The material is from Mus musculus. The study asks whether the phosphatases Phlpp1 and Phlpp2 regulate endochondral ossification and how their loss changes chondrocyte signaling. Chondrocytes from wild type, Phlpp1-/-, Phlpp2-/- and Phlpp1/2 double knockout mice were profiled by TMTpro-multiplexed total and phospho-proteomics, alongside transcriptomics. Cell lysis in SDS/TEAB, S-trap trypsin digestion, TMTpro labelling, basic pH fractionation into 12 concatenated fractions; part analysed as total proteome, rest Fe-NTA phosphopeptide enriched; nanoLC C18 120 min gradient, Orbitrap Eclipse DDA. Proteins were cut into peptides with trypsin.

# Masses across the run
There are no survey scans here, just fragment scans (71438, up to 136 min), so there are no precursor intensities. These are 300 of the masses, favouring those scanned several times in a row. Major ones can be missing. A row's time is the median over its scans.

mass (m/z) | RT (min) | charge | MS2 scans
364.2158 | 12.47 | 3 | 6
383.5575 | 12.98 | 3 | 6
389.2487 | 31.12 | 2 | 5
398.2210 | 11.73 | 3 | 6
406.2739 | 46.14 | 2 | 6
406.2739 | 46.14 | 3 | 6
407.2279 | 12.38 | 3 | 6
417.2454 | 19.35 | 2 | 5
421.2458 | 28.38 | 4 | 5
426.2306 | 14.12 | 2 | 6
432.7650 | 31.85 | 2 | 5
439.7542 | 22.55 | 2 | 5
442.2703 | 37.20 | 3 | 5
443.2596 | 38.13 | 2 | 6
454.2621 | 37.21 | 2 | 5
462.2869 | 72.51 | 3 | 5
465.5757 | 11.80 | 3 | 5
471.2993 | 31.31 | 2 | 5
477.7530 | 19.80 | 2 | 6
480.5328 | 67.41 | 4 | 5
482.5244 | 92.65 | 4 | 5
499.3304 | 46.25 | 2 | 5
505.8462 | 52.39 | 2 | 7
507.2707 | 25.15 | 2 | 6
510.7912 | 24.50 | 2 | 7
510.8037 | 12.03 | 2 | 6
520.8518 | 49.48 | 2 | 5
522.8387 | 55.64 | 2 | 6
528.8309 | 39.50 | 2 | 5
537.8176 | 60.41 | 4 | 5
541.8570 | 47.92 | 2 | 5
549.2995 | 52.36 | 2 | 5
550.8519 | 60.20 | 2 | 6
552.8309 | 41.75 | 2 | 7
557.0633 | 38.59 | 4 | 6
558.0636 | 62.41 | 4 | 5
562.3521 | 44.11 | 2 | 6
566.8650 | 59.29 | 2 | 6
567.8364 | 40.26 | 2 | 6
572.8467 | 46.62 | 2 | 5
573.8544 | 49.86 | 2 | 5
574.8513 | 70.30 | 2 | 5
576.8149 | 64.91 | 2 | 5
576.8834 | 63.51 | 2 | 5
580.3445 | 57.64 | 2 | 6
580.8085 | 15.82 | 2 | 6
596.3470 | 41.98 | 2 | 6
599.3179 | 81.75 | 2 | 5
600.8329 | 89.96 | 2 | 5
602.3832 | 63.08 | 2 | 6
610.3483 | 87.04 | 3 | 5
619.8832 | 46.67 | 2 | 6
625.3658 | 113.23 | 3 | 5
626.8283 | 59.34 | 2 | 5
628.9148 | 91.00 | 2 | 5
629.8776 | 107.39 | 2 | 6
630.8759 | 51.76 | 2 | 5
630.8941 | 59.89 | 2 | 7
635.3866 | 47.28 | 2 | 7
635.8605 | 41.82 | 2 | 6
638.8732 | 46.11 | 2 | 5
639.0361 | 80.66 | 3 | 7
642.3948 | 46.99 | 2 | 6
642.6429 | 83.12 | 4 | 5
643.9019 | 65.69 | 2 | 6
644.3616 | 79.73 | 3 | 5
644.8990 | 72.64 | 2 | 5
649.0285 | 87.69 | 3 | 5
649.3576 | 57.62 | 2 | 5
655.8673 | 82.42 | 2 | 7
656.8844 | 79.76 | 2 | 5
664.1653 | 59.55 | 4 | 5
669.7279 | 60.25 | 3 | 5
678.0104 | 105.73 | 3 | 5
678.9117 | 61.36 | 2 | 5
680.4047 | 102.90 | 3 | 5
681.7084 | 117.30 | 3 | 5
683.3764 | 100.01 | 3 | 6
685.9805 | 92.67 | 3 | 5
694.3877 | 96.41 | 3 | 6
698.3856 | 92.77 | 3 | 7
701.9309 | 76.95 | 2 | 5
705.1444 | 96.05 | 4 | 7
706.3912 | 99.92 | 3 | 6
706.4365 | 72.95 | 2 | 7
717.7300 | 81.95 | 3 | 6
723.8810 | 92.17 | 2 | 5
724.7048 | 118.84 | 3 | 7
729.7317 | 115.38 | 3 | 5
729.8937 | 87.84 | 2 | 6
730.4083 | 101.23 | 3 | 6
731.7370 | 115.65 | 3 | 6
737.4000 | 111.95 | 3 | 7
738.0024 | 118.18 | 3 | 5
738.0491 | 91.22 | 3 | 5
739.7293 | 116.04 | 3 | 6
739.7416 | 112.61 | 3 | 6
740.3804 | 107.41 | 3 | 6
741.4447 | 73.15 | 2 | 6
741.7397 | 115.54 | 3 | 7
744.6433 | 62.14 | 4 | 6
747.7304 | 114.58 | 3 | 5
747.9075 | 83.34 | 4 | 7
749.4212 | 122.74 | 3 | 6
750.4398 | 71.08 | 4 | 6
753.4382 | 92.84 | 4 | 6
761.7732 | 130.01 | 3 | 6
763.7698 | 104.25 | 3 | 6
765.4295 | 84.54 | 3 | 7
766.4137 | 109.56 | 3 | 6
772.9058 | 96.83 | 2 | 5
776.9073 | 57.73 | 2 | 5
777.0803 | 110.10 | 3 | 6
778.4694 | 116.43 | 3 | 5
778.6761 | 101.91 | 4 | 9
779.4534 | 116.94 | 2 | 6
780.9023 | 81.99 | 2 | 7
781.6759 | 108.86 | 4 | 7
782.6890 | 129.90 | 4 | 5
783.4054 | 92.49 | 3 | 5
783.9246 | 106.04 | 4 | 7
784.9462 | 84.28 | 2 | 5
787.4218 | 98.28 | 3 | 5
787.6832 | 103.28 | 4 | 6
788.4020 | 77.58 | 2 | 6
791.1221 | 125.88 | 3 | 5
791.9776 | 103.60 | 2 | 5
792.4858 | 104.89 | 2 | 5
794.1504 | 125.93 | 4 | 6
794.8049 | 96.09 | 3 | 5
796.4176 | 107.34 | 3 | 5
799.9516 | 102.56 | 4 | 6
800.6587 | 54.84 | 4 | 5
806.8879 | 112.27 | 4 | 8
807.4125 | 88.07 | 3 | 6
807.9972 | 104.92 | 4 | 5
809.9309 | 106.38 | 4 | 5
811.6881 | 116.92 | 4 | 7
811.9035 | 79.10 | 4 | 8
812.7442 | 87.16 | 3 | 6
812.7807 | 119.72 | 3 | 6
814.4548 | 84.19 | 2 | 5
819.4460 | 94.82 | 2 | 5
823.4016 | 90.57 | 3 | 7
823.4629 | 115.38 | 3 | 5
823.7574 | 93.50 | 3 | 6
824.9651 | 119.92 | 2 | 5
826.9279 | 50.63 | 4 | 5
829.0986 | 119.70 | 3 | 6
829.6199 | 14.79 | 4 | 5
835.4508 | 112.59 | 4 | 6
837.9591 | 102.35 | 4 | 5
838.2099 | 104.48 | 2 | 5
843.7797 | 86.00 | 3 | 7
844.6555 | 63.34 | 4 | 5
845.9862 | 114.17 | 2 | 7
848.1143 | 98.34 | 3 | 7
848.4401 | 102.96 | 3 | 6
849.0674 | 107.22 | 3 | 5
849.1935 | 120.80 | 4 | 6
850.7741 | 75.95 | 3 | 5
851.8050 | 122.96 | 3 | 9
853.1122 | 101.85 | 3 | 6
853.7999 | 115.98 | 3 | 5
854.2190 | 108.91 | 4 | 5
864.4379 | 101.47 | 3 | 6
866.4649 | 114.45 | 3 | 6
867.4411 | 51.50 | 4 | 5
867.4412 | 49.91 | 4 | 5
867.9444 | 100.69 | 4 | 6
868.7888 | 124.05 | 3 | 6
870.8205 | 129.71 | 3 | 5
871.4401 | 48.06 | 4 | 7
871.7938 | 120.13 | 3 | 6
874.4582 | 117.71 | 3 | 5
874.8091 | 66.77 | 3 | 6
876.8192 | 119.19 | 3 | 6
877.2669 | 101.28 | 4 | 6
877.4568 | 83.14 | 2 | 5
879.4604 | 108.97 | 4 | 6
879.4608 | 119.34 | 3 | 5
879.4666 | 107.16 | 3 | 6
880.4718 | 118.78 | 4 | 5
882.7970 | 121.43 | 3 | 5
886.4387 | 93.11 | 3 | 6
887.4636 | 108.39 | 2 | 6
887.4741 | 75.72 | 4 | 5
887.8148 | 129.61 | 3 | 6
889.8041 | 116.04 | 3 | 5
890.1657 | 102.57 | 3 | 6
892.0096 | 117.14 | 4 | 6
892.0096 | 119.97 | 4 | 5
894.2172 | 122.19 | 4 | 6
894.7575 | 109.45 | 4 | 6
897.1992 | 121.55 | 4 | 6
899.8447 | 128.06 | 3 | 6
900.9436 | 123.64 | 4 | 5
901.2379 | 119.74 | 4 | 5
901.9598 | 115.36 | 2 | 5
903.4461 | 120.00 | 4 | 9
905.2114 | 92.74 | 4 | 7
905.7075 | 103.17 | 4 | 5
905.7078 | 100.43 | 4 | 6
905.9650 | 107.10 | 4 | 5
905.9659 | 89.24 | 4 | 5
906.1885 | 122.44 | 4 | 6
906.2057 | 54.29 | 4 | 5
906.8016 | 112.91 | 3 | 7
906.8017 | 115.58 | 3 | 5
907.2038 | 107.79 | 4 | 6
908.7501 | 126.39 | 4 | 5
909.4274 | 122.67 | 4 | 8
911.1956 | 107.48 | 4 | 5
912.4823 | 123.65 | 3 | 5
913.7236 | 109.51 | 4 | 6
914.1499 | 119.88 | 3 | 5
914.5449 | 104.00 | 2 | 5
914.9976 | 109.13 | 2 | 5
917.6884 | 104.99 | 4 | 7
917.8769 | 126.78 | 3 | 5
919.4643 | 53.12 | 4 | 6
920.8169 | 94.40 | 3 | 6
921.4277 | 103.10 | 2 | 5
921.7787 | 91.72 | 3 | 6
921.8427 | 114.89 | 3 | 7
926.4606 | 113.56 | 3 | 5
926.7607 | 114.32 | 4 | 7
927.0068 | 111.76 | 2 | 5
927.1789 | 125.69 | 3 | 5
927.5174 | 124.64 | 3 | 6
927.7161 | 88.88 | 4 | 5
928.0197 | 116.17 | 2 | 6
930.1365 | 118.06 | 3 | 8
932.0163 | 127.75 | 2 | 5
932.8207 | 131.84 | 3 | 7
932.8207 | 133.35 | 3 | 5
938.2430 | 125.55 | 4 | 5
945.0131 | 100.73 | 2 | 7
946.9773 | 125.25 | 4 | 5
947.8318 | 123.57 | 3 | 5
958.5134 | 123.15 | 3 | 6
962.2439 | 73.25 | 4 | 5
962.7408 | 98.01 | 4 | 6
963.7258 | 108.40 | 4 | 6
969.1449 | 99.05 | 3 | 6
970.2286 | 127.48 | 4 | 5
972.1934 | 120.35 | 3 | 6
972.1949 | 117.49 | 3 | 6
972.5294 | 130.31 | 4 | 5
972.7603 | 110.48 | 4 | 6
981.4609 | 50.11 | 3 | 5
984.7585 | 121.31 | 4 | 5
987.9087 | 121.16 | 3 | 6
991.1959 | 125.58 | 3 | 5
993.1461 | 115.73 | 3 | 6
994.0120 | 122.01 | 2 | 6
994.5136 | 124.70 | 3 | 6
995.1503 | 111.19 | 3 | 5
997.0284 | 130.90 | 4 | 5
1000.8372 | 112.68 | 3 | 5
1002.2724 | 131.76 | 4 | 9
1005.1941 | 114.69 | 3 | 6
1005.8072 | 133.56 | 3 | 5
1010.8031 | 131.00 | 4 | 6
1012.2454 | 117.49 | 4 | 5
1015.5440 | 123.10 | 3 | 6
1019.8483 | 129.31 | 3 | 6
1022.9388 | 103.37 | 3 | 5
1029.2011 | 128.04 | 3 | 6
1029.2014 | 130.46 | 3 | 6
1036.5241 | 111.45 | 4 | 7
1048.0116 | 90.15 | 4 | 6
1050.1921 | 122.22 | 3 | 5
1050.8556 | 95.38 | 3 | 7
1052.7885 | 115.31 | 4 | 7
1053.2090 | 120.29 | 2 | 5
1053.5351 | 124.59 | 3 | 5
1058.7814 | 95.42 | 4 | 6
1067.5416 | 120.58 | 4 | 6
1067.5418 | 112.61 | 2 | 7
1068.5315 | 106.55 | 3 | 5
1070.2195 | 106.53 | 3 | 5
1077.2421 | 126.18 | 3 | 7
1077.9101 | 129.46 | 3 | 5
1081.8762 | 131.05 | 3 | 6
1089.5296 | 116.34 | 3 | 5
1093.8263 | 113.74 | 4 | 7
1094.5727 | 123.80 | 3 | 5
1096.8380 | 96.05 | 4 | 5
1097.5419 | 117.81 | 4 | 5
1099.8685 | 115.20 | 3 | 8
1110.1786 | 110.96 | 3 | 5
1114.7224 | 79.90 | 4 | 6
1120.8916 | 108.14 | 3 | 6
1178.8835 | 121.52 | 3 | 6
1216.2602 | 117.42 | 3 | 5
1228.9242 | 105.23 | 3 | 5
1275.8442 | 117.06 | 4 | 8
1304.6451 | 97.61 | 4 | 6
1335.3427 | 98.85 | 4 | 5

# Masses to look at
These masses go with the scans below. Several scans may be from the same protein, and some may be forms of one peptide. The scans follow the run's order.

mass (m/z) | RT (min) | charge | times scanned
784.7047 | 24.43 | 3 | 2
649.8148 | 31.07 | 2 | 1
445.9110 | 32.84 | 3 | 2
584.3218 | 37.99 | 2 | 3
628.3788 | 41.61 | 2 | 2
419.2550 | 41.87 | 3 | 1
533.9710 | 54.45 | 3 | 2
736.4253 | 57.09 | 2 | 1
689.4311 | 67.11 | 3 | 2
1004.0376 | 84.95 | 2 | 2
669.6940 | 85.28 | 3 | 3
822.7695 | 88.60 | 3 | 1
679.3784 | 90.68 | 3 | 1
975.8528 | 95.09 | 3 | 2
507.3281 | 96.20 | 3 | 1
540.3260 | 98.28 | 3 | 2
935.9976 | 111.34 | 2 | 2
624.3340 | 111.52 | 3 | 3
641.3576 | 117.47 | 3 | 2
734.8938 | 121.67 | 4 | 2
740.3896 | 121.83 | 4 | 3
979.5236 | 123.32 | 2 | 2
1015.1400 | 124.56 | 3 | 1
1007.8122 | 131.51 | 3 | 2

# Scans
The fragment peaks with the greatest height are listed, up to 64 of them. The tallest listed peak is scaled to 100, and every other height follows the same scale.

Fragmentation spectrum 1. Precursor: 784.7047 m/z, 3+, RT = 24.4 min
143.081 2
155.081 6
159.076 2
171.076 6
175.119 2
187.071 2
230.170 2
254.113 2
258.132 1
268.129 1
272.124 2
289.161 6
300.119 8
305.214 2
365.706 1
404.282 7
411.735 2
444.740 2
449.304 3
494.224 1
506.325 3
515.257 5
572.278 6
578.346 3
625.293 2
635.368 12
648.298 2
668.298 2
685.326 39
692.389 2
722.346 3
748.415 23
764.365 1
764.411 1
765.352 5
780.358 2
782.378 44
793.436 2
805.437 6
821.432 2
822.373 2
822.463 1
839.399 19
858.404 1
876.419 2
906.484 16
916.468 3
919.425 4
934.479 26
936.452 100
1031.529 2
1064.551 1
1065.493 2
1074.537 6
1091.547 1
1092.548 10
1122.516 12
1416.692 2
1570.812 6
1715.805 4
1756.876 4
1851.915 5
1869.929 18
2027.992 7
Putative IDs: unidentified

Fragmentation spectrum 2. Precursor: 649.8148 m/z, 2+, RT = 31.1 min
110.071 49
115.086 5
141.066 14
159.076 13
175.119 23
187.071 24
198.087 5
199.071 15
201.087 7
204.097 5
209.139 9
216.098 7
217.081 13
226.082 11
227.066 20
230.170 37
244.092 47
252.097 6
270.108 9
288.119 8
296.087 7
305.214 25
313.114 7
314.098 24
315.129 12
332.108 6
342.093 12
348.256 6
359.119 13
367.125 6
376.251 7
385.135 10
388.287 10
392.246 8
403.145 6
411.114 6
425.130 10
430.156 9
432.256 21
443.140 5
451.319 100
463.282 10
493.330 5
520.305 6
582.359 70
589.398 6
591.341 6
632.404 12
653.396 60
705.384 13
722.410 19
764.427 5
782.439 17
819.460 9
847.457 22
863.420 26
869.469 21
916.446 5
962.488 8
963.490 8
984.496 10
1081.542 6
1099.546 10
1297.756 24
Putative IDs:
* ADQDSEAMK[+304.2071]	very strong
Source protein: Talin-1 (Tln1, P26039) (or a close relative)
Annotation: 451.319: y1+ | 582.359: y2+ | 653.396: y3+ | 305.214: cleaved tag | 187.071: b2+ | 314.098: DSE-H2O internal | 869.469: y5+ | 782.439: y4+ | 159.076: a2+ | 359.119: DQD internal | 315.129: b3+ | 984.496: y6+ | 270.108: SEA-H2O internal | 430.156: b4+ | 288.119: SEA internal | 403.145: DSEA internal | 332.108: DSE internal | 764.427: y4-H2O+

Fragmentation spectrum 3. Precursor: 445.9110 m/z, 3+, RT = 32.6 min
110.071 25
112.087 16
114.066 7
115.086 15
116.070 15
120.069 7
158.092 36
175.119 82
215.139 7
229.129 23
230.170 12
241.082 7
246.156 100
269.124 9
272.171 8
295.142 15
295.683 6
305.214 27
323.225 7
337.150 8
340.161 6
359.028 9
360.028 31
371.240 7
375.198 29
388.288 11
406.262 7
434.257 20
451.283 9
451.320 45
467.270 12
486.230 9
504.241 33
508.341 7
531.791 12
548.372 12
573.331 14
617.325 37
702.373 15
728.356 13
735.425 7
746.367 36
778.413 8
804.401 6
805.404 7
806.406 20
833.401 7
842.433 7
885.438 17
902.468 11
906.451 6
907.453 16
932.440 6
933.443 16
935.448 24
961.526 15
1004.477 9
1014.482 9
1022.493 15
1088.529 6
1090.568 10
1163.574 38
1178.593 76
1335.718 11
Putative IDs:
* [+304.2071]-ERELEEAR	very strong
Source protein: Talin-1 (Tln1, P26039)
Annotation: 246.156: y2+ | 175.119: y1+ | 617.325: y5+ | 158.092: y1-NH3+ | 746.367: y6+ | 504.241: y4+ | 375.198: y3+ | 305.214: cleaved tag | 229.129: y2-NH3+ | 434.257: b1+ | 885.438: y7-NH3+ | 112.087: Imm-R-NH3 | 702.373: b3-NH3+ | 961.526: b5+ | 573.331: b2-NH3+ | 728.356: y6-H2O+ | 902.468: y7+ | 1335.718: parent+ | 1090.568: b6+ | 486.230: y4-H2O+ | 406.262: a1+ | 295.683: b2++

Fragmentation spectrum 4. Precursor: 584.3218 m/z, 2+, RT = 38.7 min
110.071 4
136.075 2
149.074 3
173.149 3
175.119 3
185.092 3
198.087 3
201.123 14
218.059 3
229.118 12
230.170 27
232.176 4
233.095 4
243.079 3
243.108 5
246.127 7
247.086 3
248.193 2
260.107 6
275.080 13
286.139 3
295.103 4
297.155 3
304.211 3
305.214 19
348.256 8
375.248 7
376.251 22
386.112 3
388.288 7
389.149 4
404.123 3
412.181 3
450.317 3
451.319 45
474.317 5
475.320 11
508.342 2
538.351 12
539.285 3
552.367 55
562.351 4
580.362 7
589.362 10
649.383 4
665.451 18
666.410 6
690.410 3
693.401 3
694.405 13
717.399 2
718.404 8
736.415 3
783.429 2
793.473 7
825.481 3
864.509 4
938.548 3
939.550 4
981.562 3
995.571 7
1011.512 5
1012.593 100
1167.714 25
Putative IDs:
* VEGGC[+57.0215]ITK[+304.2071]	very strong
Source protein: CD151 antigen (Cd151, O35566)
Annotation: 552.367: y2+ | 451.319: y1+ | 305.214: cleaved tag | 665.451: y3+ | 201.123: a2+ | 275.080: GGC[+57.0215] internal | 229.118: b2+ | 825.481: y4+ | 404.123: EGGC[+57.0215] internal | 286.139: b3+

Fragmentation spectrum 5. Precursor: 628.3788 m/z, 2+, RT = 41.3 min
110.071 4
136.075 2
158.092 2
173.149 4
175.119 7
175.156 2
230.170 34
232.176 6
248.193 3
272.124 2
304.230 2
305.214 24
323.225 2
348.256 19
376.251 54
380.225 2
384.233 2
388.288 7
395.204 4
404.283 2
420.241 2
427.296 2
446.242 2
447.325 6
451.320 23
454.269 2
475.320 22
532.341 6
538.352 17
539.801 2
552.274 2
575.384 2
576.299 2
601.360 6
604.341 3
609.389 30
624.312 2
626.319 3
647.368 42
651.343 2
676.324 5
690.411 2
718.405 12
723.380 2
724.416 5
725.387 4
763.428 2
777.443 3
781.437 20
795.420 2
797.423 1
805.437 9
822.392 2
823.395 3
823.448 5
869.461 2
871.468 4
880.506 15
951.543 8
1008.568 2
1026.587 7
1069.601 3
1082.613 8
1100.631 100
Putative IDs:
* [+304.2071]-AVGDASK[+304.2071]	very strong
Source protein: Talin-1 (Tln1, P26039)
Annotation: 376.251: b1+ | 647.368: b4+ | 609.389: y3+ | 305.214: cleaved tag | 451.320: y1+ | 475.320: b2+ | 781.437: y5+ | 348.256: a1+ | 538.352: y2+ | 880.506: y6+ | 718.405: b5+ | 805.437: b6+ | 447.325: a2+ | 532.341: b3+ | 724.416: y4+ | 777.443: a6+ | 763.428: y5-H2O+ | 690.411: a5+ | 272.124: VGD internal

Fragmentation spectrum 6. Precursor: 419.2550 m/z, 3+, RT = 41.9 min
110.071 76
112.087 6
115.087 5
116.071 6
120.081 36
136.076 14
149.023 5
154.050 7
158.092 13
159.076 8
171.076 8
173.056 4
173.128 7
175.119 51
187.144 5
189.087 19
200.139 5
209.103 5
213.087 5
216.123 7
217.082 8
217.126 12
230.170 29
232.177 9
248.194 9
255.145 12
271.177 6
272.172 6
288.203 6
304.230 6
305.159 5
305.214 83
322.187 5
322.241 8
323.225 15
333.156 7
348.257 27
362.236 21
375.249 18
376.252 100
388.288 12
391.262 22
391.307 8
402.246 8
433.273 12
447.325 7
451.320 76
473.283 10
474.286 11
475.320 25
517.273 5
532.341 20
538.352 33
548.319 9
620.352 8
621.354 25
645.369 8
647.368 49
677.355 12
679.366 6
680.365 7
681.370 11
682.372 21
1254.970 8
Same neutral mass as scan 5, at another charge. The peaks in common include that scan's b1+, b2+, b3+, b4+, y1+ and y2+.
Putative IDs:
* [+304.2071]-AVGDASK[+304.2071]	very strong
Source protein: Talin-1 (Tln1, P26039)
Annotation: 376.252: b1+ | 305.214: cleaved tag | 451.320: y1+ | 647.368: b4+ | 538.352: y2+ | 348.257: a1+ | 475.320: b2+ | 532.341: b3+ | 447.325: a2+

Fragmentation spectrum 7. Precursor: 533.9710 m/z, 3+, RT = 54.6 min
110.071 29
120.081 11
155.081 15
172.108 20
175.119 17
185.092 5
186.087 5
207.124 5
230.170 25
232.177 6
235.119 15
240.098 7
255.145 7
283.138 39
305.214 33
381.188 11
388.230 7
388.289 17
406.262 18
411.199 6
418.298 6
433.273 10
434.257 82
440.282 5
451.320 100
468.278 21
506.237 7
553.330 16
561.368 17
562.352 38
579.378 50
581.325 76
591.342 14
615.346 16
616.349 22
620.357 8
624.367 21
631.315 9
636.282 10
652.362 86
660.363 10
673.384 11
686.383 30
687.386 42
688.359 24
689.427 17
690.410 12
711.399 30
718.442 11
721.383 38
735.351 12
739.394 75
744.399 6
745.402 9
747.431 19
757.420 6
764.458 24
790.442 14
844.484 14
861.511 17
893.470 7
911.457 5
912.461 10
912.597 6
Putative IDs:
* [+304.2071]-EFASPGQQK[+304.2071]	very strong
Source protein: Voltage-gated monoatomic cation channel TMEM109 (Tmem109, Q3UBX0)
Annotation: 451.320: y1+ | 652.362: b3+ | 434.257: b1+ | 581.325: b2+ | 739.394: b4+ | 579.378: y2+ | 283.138: PGQ internal | 562.352: y2-NH3+ | 721.383: b4-H2O+ | 305.214: cleaved tag | 711.399: a4+ | 764.458: y4+ | 624.367: a3+ | 747.431: y4-NH3+ | 406.262: a1+ | 561.368: y2-H2O+ | 689.427: y3-H2O+ | 861.511: y5+ | 553.330: a2+ | 155.081: PG internal | 844.484: y5-NH3+ | 690.410: y3-NH3+ | 120.081: Imm-F | 893.470: b6+ | 411.199: PGQQ internal | 185.092: SP internal | 186.087: GQ internal

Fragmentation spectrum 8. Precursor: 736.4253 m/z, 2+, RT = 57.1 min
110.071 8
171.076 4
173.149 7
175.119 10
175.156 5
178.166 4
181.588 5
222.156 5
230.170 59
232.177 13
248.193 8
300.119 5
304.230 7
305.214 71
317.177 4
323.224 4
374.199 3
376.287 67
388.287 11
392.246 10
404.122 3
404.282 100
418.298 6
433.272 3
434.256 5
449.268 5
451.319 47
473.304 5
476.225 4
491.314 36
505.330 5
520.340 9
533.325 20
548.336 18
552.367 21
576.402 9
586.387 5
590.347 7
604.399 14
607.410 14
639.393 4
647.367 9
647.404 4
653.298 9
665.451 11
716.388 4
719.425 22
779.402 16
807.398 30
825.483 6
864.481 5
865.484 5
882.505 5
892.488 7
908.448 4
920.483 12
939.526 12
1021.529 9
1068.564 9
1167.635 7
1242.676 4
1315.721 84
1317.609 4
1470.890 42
Relative to scan 4, the neutral mass is about 304.21 Da heavier. Recurring here: that scan's y1+, y2+, y3+ and y4+. Moved by the same mass: scan 4's b2+ to 533.325, b3+ to 590.347.
Putative IDs:
* [+304.2071]-VEGGC[+57.0215]ITK[+304.2071]	very strong
Source protein: CD151 antigen (Cd151, O35566)
Annotation: 404.282: b1+ | 305.214: cleaved tag | 376.287: a1+ | 451.319: y1+ | 807.398: b5+ | 552.367: y2+ | 533.325: b2+ | 779.402: a5+ | 920.483: b6+ | 939.526: y6+ | 665.451: y3+ | 647.367: b4+ | 1068.564: y7+ | 1021.529: b7+ | 590.347: b3+ | 892.488: a6+ | 825.483: y4+ | 865.484: y5-NH3+ | 505.330: a2+ | 882.505: y5+ | 404.122: EGGC[+57.0215] internal

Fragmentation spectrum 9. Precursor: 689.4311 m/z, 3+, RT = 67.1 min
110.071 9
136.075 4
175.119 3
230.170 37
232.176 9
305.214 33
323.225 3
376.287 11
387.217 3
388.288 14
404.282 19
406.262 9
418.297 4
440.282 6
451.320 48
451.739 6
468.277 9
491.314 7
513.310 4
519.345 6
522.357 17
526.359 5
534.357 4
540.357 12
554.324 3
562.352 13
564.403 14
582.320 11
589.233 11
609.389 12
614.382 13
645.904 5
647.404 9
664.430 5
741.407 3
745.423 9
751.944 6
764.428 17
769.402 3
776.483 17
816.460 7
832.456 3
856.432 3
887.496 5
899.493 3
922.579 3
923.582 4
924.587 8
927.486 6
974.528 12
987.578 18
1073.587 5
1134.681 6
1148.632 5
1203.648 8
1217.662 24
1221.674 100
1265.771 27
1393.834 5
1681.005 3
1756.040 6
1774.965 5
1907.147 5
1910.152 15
Putative IDs:
* [+304.2071]-TLQK[+304.2071]PNPDLK[+304.2071]	very strong
Source protein: Talin-1 (Tln1, P26039)
Annotation: 451.320: y1+ | 305.214: cleaved tag | 987.578: y6+ | 776.483: y4+ | 564.403: y2+ | 540.357: b4++ | 406.262: b1+ | 647.404: b3+ | 519.345: b2+ | 751.944: b8++ | 645.904: b6++

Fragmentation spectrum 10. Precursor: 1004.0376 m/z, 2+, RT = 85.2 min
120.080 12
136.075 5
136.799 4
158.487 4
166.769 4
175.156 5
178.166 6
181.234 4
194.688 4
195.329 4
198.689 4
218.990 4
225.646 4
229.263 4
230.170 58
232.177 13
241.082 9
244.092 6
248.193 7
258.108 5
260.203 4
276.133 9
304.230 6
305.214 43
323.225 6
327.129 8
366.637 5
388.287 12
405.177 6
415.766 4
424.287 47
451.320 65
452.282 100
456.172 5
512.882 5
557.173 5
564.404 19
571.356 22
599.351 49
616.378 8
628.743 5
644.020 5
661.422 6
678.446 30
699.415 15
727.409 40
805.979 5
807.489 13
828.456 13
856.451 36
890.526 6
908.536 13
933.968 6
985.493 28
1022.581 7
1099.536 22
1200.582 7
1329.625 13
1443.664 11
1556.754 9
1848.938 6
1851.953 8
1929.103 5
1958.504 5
Putative IDs:
* [+304.2071]-FFQEENTENLK[+304.2071]	very strong
Source protein: 26S proteasome non-ATPase regulatory subunit 12 (Psmd12, Q9D8W5)
Annotation: 452.282: b1+ | 451.320: y1+ | 599.351: b2+ | 424.287: a1+ | 305.214: cleaved tag | 727.409: b3+ | 856.451: b4+ | 678.446: y3+ | 985.493: b5+ | 1099.536: b6+ | 571.356: a2+ | 564.404: y2+ | 699.415: a3+ | 807.489: y4+ | 908.536: y5+ | 828.456: a4+ | 1329.625: b8+ | 120.080: Imm-F | 1443.664: b9+ | 276.133: FQ internal | 1556.754: b10+ | 1200.582: b7+ | 1022.581: y6+ | 890.526: y5-H2O+ | 661.422: y3-NH3+ | 244.092: EN internal | 405.177: FQE internal | 258.108: QE internal

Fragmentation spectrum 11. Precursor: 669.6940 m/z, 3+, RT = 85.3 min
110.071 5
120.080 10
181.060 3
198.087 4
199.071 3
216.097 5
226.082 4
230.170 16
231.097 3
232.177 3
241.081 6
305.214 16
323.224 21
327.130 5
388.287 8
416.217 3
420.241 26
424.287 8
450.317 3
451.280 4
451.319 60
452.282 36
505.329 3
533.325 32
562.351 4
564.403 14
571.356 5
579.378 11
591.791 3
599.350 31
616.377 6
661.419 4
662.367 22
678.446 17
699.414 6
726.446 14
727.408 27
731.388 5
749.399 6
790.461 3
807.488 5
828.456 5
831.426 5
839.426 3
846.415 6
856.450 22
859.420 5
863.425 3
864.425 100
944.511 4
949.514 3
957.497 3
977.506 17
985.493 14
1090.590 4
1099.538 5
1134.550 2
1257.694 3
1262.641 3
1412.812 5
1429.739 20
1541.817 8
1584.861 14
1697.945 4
The same neutral mass as scan 10, in a different charge state and at about the same time. The peaks in common include that scan's b3+, b4+, b5+, b6+, y1+, y2+, y3+ and y4+.
Putative IDs:
* [+304.2071]-FFQEENTENLK[+304.2071]	very strong
Source protein: 26S proteasome non-ATPase regulatory subunit 12 (Psmd12, Q9D8W5)
Annotation: 451.319: y1+ | 452.282: b1+ | 599.350: b2+ | 727.408: b3+ | 856.450: b4+ | 678.446: y3+ | 305.214: cleaved tag | 564.403: y2+ | 985.493: b5+ | 120.080: Imm-F | 424.287: a1+ | 699.414: a3+ | 828.456: a4+ | 1099.538: b6+ | 571.356: a2+ | 807.488: y4+ | 661.419: y3-NH3+ | 957.497: a5+ | 790.461: y4-NH3+ | 839.426: b4-NH3+

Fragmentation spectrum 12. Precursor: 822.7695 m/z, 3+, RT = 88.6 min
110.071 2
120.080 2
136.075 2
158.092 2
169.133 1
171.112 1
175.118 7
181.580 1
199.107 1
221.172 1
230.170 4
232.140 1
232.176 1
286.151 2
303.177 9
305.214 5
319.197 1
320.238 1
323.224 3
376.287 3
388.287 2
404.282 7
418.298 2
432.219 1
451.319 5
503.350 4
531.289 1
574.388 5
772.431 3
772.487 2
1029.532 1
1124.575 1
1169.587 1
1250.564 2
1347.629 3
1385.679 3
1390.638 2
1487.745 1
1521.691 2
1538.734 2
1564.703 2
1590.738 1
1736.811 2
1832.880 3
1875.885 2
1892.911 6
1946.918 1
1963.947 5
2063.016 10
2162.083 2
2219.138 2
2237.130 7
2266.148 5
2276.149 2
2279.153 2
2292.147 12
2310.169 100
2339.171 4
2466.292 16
Putative IDs: unidentified

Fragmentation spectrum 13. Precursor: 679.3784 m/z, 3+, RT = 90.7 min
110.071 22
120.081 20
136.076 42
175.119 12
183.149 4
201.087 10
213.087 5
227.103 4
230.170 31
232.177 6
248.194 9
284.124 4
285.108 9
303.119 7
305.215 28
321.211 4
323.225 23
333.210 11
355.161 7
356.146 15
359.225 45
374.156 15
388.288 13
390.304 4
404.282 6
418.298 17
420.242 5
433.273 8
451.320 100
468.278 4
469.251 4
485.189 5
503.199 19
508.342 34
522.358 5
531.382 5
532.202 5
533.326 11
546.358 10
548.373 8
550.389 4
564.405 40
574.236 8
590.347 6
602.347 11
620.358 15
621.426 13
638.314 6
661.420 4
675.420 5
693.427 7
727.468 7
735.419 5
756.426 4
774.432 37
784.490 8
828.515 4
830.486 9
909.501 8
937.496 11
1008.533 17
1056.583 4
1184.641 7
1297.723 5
Putative IDs:
* [+304.2071]-LDSPGYAAETYLK[+304.2071]	very strong
Source protein: Intraflagellar transport protein 122 homolog (Ift122, Q6NWV3)
Annotation: 451.320: y1+ | 136.076: Imm-Y | 564.405: y2+ | 774.432: b5+ | 305.215: cleaved tag | 1008.533: b7+ | 418.298: b1+ | 620.358: b3+ | 533.326: b2+ | 937.496: b6+ | 602.347: b3-H2O+ | 909.501: a6+ | 727.468: y3+ | 390.304: a1+ | 828.515: y4+ | 756.426: b5-H2O+

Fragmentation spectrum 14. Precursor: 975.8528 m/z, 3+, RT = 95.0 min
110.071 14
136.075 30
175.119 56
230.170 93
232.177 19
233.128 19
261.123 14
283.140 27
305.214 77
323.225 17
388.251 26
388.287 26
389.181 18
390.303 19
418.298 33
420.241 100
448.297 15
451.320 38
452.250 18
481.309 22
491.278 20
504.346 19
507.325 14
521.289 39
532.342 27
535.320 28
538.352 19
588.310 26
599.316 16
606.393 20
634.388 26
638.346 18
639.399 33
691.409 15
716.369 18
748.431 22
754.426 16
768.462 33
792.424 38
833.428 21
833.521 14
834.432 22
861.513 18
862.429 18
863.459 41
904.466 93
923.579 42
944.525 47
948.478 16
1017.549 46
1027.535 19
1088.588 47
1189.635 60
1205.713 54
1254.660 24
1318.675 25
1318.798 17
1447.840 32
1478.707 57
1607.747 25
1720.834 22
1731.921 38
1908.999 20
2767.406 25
Putative IDs:
* [+304.2071]-DK[+304.2071]APGQLEC[+57.0215]ETAIAALNSC[+57.0215]LR	very strong
Source protein: Talin-1 (Tln1, P26039)
Annotation: 420.241: b1+ | 904.466: y8+ | 305.214: cleaved tag | 1189.635: y11+ | 1478.707: y13+ | 175.119: y1+ | 1205.713: b6+ | 1088.588: y10+ | 1017.549: y9+ | 923.579: b3+ | 1447.840: b8+ | 283.140: PGQ internal | 1318.675: y12+ | 1607.747: y14+ | 1720.834: y15+ | 834.432: y7+ iso1 | 833.428: y7+ | 1908.999: b12+ | 1318.798: b7+

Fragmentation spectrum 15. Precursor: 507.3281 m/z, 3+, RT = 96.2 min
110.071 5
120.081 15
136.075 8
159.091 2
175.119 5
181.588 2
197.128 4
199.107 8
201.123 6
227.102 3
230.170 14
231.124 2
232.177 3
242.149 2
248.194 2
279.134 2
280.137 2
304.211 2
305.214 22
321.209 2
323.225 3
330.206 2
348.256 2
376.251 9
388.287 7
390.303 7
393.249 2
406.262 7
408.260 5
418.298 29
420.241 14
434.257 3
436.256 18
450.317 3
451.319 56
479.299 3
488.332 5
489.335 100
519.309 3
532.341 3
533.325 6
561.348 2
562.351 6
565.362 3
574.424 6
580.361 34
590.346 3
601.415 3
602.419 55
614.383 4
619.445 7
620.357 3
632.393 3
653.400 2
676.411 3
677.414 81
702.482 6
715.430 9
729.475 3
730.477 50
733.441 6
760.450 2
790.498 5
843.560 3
Putative IDs:
* [+304.2071]-LAIQLPEK[+304.2071]	very strong
Source protein: Intraflagellar transport protein 122 homolog (Ift122, Q6NWV3)
Annotation: 489.335: b2+ | 677.414: y3+ | 451.319: y1+ | 602.419: b3+ | 730.477: b4+ | 580.361: y2+ | 418.298: b1+ | 305.214: cleaved tag | 199.107: PE-CO internal | 390.303: a1+ | 702.482: a4+ | 562.351: y2-H2O+ | 574.424: a3+ | 790.498: y4+ | 227.102: PE internal | 843.560: b5+ | 242.149: IQ internal | 330.206: y3-H2O++

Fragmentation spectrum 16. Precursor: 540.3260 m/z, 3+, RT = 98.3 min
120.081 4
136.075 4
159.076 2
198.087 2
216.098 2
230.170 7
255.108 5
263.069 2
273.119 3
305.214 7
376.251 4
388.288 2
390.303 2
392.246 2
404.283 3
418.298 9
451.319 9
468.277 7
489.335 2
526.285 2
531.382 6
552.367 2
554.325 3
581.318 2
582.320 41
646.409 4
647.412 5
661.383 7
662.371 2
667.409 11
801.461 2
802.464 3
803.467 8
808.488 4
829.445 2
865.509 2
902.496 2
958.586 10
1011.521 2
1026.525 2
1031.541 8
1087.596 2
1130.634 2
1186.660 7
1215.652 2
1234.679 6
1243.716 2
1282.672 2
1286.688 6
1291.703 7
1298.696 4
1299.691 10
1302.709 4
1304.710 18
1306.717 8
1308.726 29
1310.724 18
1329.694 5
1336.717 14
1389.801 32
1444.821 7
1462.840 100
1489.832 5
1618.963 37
Putative IDs: unidentified

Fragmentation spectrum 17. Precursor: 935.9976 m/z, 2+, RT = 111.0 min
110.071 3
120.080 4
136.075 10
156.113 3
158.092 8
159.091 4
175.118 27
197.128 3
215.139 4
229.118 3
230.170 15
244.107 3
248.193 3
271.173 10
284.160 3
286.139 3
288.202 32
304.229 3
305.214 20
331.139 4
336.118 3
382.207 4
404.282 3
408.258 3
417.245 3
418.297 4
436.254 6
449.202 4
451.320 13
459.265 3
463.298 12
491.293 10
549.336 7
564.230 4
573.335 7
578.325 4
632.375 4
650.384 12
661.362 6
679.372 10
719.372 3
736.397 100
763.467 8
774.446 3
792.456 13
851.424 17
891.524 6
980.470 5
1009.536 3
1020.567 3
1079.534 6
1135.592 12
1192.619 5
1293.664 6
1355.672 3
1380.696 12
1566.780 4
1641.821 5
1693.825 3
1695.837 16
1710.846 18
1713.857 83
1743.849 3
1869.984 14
Putative IDs:
* [+304.2071]-WSTLVEDYGVELR	very strong
Source protein: 26S proteasome non-ATPase regulatory subunit 12 (Psmd12, Q9D8W5)
Annotation: 736.397: y6+ | 288.202: y2+ | 175.118: y1+ | 305.214: cleaved tag | 851.424: y7+ | 792.456: b4+ | 1380.696: y12+ | 463.298: a1+ | 1135.592: b7+ | 679.372: b3+ | 271.173: y2-NH3+ | 136.075: Imm-Y | 491.293: b1+ | 158.092: y1-NH3+ | 573.335: y5+ | 891.524: b5+ | 661.362: b3-H2O+ | 1293.664: y11+ | 1079.534: y9+ | 1192.619: y10+ | 980.470: y8+ | 215.139: TL internal | 578.325: b2+ | 449.202: YGVE internal | 159.091: Imm-W | 336.118: DYG internal | 229.118: VE internal | 774.446: b4-H2O+ | 286.139: GVE internal | 197.128: TL-H2O internal | 719.372: y6-NH3+ | 1355.672: b9+ | 1020.567: b6+ | 417.245: y3+

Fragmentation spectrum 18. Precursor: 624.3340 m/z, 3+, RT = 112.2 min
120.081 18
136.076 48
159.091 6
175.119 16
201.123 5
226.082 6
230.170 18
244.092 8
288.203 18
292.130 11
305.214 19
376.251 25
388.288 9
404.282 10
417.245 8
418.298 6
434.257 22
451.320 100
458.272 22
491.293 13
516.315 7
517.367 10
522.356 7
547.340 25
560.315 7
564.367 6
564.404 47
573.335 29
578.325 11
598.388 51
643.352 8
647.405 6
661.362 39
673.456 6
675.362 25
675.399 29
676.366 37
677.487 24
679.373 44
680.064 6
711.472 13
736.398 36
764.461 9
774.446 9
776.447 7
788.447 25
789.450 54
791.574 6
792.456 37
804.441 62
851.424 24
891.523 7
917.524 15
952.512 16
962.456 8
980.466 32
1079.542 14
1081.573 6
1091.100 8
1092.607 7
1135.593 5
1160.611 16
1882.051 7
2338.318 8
The same neutral mass as scan 17, at another charge. The peaks in common include that scan's y1+, y2+, y3+, y5+, y6+, y7+, y8+ and y9+.
Putative IDs:
* [+304.2071]-WSTLVEDYGVELR	very strong
Source protein: 26S proteasome non-ATPase regulatory subunit 12 (Psmd12, Q9D8W5)
Annotation: 136.076: Imm-Y | 679.373: b3+ | 661.362: b3-H2O+ | 792.456: b4+ | 736.398: y6+ | 980.466: y8+ | 573.335: y5+ | 851.424: y7+ | 305.214: cleaved tag | 288.203: y2+ | 175.119: y1+ | 1079.542: y9+ | 491.293: b1+ | 578.325: b2+ | 764.461: a4+ | 774.446: b4-H2O+ | 962.456: y8-H2O+ | 417.245: y3+ | 516.315: y4+ | 560.315: b2-H2O+ | 891.523: b5+ | 159.091: Imm-W | 1135.593: b7+

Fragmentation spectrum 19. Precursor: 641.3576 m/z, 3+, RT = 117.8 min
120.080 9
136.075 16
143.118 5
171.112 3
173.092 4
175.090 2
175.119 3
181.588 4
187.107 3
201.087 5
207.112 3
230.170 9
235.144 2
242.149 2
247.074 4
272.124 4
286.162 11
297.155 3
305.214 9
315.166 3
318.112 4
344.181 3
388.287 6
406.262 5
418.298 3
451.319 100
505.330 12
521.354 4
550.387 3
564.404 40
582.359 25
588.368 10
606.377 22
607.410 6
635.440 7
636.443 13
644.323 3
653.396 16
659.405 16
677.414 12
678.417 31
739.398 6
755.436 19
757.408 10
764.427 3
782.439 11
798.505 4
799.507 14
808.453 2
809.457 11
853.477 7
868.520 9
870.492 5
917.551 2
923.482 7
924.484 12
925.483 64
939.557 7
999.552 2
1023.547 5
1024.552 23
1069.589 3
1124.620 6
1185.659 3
Putative IDs:
* VAGSVTELIQAAEAMK[+304.2071]	very strong
Source protein: Talin-1 (Tln1, P26039)
Annotation: 451.319: y1+ | 582.359: y2+ | 653.396: y3+ | 782.439: y4+ | 757.408: b8+ | 305.214: cleaved tag | 853.477: y5+ | 739.398: b8-H2O+ | 870.492: b9+ | 143.118: a2+ | 272.124: AAE internal | 171.112: b2+ | 644.323: b7+ | 297.155: b4-H2O+ | 344.181: TEL internal | 1069.589: b11+ | 764.427: y4-H2O+ | 315.166: b4+

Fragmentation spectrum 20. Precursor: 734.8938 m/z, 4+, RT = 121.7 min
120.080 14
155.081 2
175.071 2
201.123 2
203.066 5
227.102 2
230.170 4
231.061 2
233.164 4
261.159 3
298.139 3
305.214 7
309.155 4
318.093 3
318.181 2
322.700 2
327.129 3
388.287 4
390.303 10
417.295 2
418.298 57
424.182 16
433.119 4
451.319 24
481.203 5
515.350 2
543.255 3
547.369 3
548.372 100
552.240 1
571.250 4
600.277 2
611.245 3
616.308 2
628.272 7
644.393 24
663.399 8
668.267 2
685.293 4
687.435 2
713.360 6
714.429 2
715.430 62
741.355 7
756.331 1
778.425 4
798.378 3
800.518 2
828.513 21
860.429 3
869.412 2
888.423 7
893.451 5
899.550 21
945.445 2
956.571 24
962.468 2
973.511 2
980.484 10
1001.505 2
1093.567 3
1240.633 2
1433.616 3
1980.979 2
Putative IDs:
* [+304.2071]-IPEALAGPPNDFGLFLSDDDPK[+304.2071]	very strong
Source protein: Talin-1 (Tln1, P26039)
Annotation: 548.372: y2+ | 715.430: b4+ | 418.298: b1+ | 956.571: b7+ | 644.393: b3+ | 451.319: y1+ | 899.550: b6+ | 828.513: b5+ | 424.182: PPND internal | 120.080: Imm-F | 980.484: y6+ | 390.303: a1+ | 663.399: y3+ | 305.214: cleaved tag | 628.272: PPNDFG internal | 203.066: SD internal | 893.451: y5+ | 433.119: SDDD internal | 778.425: y4+ | 309.155: PPN internal | 571.250: PPNDF internal | 233.164: LF-CO internal | 327.129: PND internal | 1093.567: y7+ | 298.139: PEA internal | 318.093: SDD internal | 261.159: LF internal | 687.435: a4+ | 800.518: a5+ | 227.102: PE internal | 318.181: FGL internal | 155.081: GP internal | 231.061: DD internal | 1980.979: y15+ | 201.123: LS internal | 1240.633: y8+ | 962.468: y6-H2O+ | 515.350: b2+ | 175.071: SD-CO internal

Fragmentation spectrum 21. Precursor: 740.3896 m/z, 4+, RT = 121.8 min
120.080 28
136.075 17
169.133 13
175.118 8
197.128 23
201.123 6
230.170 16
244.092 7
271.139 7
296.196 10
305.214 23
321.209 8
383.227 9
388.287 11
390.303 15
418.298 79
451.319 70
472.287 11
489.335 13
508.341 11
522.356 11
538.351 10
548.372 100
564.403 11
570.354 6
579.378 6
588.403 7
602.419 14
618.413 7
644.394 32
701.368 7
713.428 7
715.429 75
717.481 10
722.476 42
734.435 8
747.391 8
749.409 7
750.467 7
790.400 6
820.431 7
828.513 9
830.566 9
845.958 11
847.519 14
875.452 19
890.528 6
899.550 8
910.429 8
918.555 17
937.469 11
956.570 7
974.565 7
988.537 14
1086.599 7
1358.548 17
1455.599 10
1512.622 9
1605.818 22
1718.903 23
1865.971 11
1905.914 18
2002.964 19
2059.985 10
Compared with scan 20, this peptide measures about 21.98 Da heavier. Recurring here: that scan's b1+, b3+, b4+, b5+, b6+, b7+, y1+ and y2+. Moved by the same mass: that scan's y15+ to 2002.964.
Putative IDs:
* [+304.2071]-IPEALAGPPNDFGLFLSDDDPK[+304.2071] with a sodium ion in place of a proton (+21.982 Da); the site is not settled	strong
Source protein: Talin-1 (Tln1, P26039)
Annotation: 548.372: y2+ | 418.298: b1+ | 715.429: b4+ | 451.319: y1+ | 644.394: b3+ | 120.080: Imm-F | 305.214: cleaved tag | 1718.903: b14+ | 1605.818: b13+ | 2002.964: y15+ | 1905.914: y14+ | 390.303: a1+ | 1865.971: b15+ | 2059.985: y16+ | 828.513: b5+ | 899.550: b6+ | 956.570: b7+ | 201.123: LS internal

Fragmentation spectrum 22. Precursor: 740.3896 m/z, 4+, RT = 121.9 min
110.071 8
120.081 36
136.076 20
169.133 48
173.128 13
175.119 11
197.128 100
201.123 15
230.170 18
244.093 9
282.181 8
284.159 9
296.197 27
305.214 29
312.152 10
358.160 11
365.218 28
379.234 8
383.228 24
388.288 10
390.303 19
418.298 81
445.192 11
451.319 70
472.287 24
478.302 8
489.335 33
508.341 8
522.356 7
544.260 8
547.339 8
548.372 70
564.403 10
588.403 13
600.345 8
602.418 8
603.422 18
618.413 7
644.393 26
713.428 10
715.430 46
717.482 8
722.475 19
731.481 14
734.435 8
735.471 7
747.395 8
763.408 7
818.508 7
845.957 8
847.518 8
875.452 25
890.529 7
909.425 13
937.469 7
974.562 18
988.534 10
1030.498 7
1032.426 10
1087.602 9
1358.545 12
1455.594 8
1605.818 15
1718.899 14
Putative IDs:
* [+304.2071]-IPEALAGPPNDFGLFLSDDDPK[+304.2071] + a sodium ion in place of a proton (+21.982 Da) (site open)	weak
Source protein: Talin-1 (Tln1, P26039), if the peptide is right
Annotation: 418.298: b1+ | 548.372: y2+ | 451.319: y1+ | 715.430: b4+ | 120.081: Imm-F | 305.214: cleaved tag | 644.393: b3+ | 390.303: a1+ | 1605.818: b13+ | 1718.899: b14+ | 1030.498: y16++

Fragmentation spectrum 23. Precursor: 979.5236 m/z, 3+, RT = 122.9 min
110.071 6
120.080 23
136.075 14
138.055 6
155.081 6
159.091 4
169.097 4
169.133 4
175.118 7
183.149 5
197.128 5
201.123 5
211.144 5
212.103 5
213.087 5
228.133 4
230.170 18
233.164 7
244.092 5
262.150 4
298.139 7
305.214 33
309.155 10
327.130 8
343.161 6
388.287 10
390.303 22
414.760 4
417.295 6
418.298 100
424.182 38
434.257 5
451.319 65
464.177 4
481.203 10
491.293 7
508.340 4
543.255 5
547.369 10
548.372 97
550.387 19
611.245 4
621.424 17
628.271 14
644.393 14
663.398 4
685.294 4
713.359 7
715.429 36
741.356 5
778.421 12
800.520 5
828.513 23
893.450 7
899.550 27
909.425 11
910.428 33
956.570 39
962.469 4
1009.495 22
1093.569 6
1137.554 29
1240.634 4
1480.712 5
The same neutral mass as scan 20, at another charge. Recurring here: that scan's b7+, y1+, y2+, y3+, y4+, y5+, y7+ and y8+.
Putative IDs:
* [+304.2071]-IPEALAGPPNDFGLFLSDDDPK[+304.2071]	very strong
Source protein: Talin-1 (Tln1, P26039)
Annotation: 418.298: b1+ | 548.372: y2+ | 451.319: y1+ | 956.570: b7+ | 424.182: PPND internal | 715.429: b4+ | 305.214: cleaved tag | 899.550: b6+ | 828.513: b5+ | 120.080: Imm-F | 390.303: a1+ | 644.393: b3+ | 628.271: PPNDFG internal | 778.421: y4+ | 309.155: PPN internal | 327.130: PND internal | 893.450: y5+ | 298.139: PEA internal | 155.081: GP internal | 1093.569: y7+ | 201.123: LS internal | 212.103: PN internal | 213.087: DP internal | 800.520: a5+ | 1240.634: y8+ | 663.398: y3+ | 962.469: y6-H2O+

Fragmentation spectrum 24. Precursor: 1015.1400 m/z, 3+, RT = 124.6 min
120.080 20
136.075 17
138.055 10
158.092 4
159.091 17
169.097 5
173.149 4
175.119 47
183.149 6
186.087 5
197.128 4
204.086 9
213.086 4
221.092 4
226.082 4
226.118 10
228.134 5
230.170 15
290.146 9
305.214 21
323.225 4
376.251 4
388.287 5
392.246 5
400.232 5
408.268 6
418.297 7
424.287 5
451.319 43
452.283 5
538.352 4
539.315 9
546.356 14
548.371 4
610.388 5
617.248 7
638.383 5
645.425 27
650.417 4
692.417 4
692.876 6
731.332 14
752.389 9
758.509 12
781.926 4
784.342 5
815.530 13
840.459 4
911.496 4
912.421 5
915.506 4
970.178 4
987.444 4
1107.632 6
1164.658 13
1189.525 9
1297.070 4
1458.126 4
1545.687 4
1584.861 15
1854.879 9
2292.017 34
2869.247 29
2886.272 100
Putative IDs:
* [+304.2071]-FGQDFSTFLEAGVEMAGQAPSQEDR + a sodium ion in place of a proton (+21.982 Da) (site open)	weak
Source protein: Talin-1 (Tln1, P26039), if the peptide is right
Annotation: 175.119: y1+ | 2292.017: y21+ | 305.214: cleaved tag | 120.080: Imm-F | 731.332: y6+ | 1189.525: y11+ | 752.389: b4+ | 1854.879: b14+ | 290.146: y2+ | 617.248: y5-NH3+ | 424.287: a1+ | 452.283: b1+ | 228.134: AGV internal | 912.421: y8-H2O+ | 1545.687: y15+ | 987.444: y9+ | 158.092: y1-NH3+

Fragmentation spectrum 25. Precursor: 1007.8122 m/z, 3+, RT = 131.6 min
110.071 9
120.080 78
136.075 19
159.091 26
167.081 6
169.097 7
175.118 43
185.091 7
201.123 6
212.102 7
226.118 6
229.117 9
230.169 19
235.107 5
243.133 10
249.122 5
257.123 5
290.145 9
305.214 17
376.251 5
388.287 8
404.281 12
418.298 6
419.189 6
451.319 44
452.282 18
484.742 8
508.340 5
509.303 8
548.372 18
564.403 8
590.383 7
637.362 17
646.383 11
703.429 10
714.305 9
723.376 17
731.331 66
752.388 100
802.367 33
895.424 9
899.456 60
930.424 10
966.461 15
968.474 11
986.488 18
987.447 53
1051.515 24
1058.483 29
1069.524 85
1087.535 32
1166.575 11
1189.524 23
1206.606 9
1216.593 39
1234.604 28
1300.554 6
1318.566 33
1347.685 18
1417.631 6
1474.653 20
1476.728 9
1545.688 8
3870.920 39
Putative IDs:
* [+304.2071]-FGQDFSTFLEAGVEMAGQAPSQEDR	very strong
Source protein: Talin-1 (Tln1, P26039)
Annotation: 752.388: b4+ | 1069.524: b7-H2O+ | 120.080: Imm-F | 731.331: y6+ | 899.456: b5+ | 987.447: y9+ | 175.118: y1+ | 1216.593: b8-H2O+ | 1318.566: y12+ | 802.367: y7+ | 1087.535: b7+ | 1058.483: y10+ | 1234.604: b8+ | 1189.524: y11+ | 1474.653: y14+ | 986.488: b6+ | 1347.685: b9+ | 452.282: b1+ | 305.214: cleaved tag | 637.362: b3+ | 968.474: b6-H2O+ | 243.133: LE internal | 930.424: y8+ | 290.145: y2+ | 1206.606: a8+ | 229.117: VE internal | 1476.728: b10+ | 714.305: y6-NH3+ | 509.303: b2+ | 1545.688: y15+ | 185.091: PS internal | 169.097: AP internal | 1300.554: y12-H2O+ | 201.123: VE-CO internal | 1417.631: y13+ | 419.189: y3+ | 167.081: PS-H2O internal | 249.122: TF internal | 257.123: AGQ internal | 235.107: FS internal

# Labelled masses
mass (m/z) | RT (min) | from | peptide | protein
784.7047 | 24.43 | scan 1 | unassigned | -
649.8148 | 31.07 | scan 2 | ADQDSEAMK[+304.2071] | Tln1 (or a close relative)
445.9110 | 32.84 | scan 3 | [+304.2071]-ERELEEAR | Tln1
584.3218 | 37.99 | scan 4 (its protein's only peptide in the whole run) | VEGGC[+57.0215]ITK[+304.2071] | Cd151 (rests on one peptide)
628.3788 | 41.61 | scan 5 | [+304.2071]-AVGDASK[+304.2071] | Tln1
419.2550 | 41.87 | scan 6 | [+304.2071]-AVGDASK[+304.2071] | Tln1
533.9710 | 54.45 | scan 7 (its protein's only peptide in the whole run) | [+304.2071]-EFASPGQQK[+304.2071] | Tmem109 (rests on one peptide)
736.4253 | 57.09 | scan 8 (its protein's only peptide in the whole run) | [+304.2071]-VEGGC[+57.0215]ITK[+304.2071] | Cd151 (rests on one peptide)
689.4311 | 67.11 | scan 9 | [+304.2071]-TLQK[+304.2071]PNPDLK[+304.2071] | Tln1
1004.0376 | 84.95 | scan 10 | [+304.2071]-FFQEENTENLK[+304.2071] | Psmd12
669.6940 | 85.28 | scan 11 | [+304.2071]-FFQEENTENLK[+304.2071] | Psmd12
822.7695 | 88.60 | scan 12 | unassigned | -
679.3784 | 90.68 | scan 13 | [+304.2071]-LDSPGYAAETYLK[+304.2071] | Ift122
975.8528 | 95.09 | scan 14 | [+304.2071]-DK[+304.2071]APGQLEC[+57.0215]ETAIAALNSC[+57.0215]LR | Tln1
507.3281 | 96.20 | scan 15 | [+304.2071]-LAIQLPEK[+304.2071] | Ift122
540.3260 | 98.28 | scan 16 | unassigned | -
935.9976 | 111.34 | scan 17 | [+304.2071]-WSTLVEDYGVELR | Psmd12
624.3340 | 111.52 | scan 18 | [+304.2071]-WSTLVEDYGVELR | Psmd12
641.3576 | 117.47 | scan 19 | VAGSVTELIQAAEAMK[+304.2071] | Tln1
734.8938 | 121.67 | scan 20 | [+304.2071]-IPEALAGPPNDFGLFLSDDDPK[+304.2071] | Tln1
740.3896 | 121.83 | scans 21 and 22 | [+304.2071]-IPEALAGPPNDFGLFLSDDDPK[+304.2071] plus a sodium ion in place of a proton (+21.982 Da), site not determined | Tln1
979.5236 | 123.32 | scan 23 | [+304.2071]-IPEALAGPPNDFGLFLSDDDPK[+304.2071] | Tln1
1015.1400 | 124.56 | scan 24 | [+304.2071]-FGQDFSTFLEAGVEMAGQAPSQEDR and a sodium ion in place of a proton (+21.982 Da), position not fixed by the fragments (only a guess) | Tln1, if the peptide is right
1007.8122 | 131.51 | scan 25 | [+304.2071]-FGQDFSTFLEAGVEMAGQAPSQEDR | Tln1

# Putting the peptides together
- Scans 2, 3, 5, 6, 9, 14, 19, 20, 21, 23 and 25: 8 peptides of Talin-1 (Tln1, P26039). These scans cover residues 36-57, 1215-1221, 1274-1298, 1653-1673, 2257-2266, 2276-2291, 2446-2454 and 2512-2519 of its 2541 residues. 1 of the peptides could also come from a close relative. Scans 22 and 24 may belong here too.
- Scans 10, 11, 17 and 18: 2 peptides of 26S proteasome non-ATPase regulatory subunit 12 (Psmd12, Q9D8W5). These scans cover residues 213-223 and 317-329 of its 456 residues.
- Scans 13 and 15: 2 peptides of Intraflagellar transport protein 122 homolog (Ift122, Q6NWV3). These scans cover residues 342-349 and 759-771 of its 1182 residues.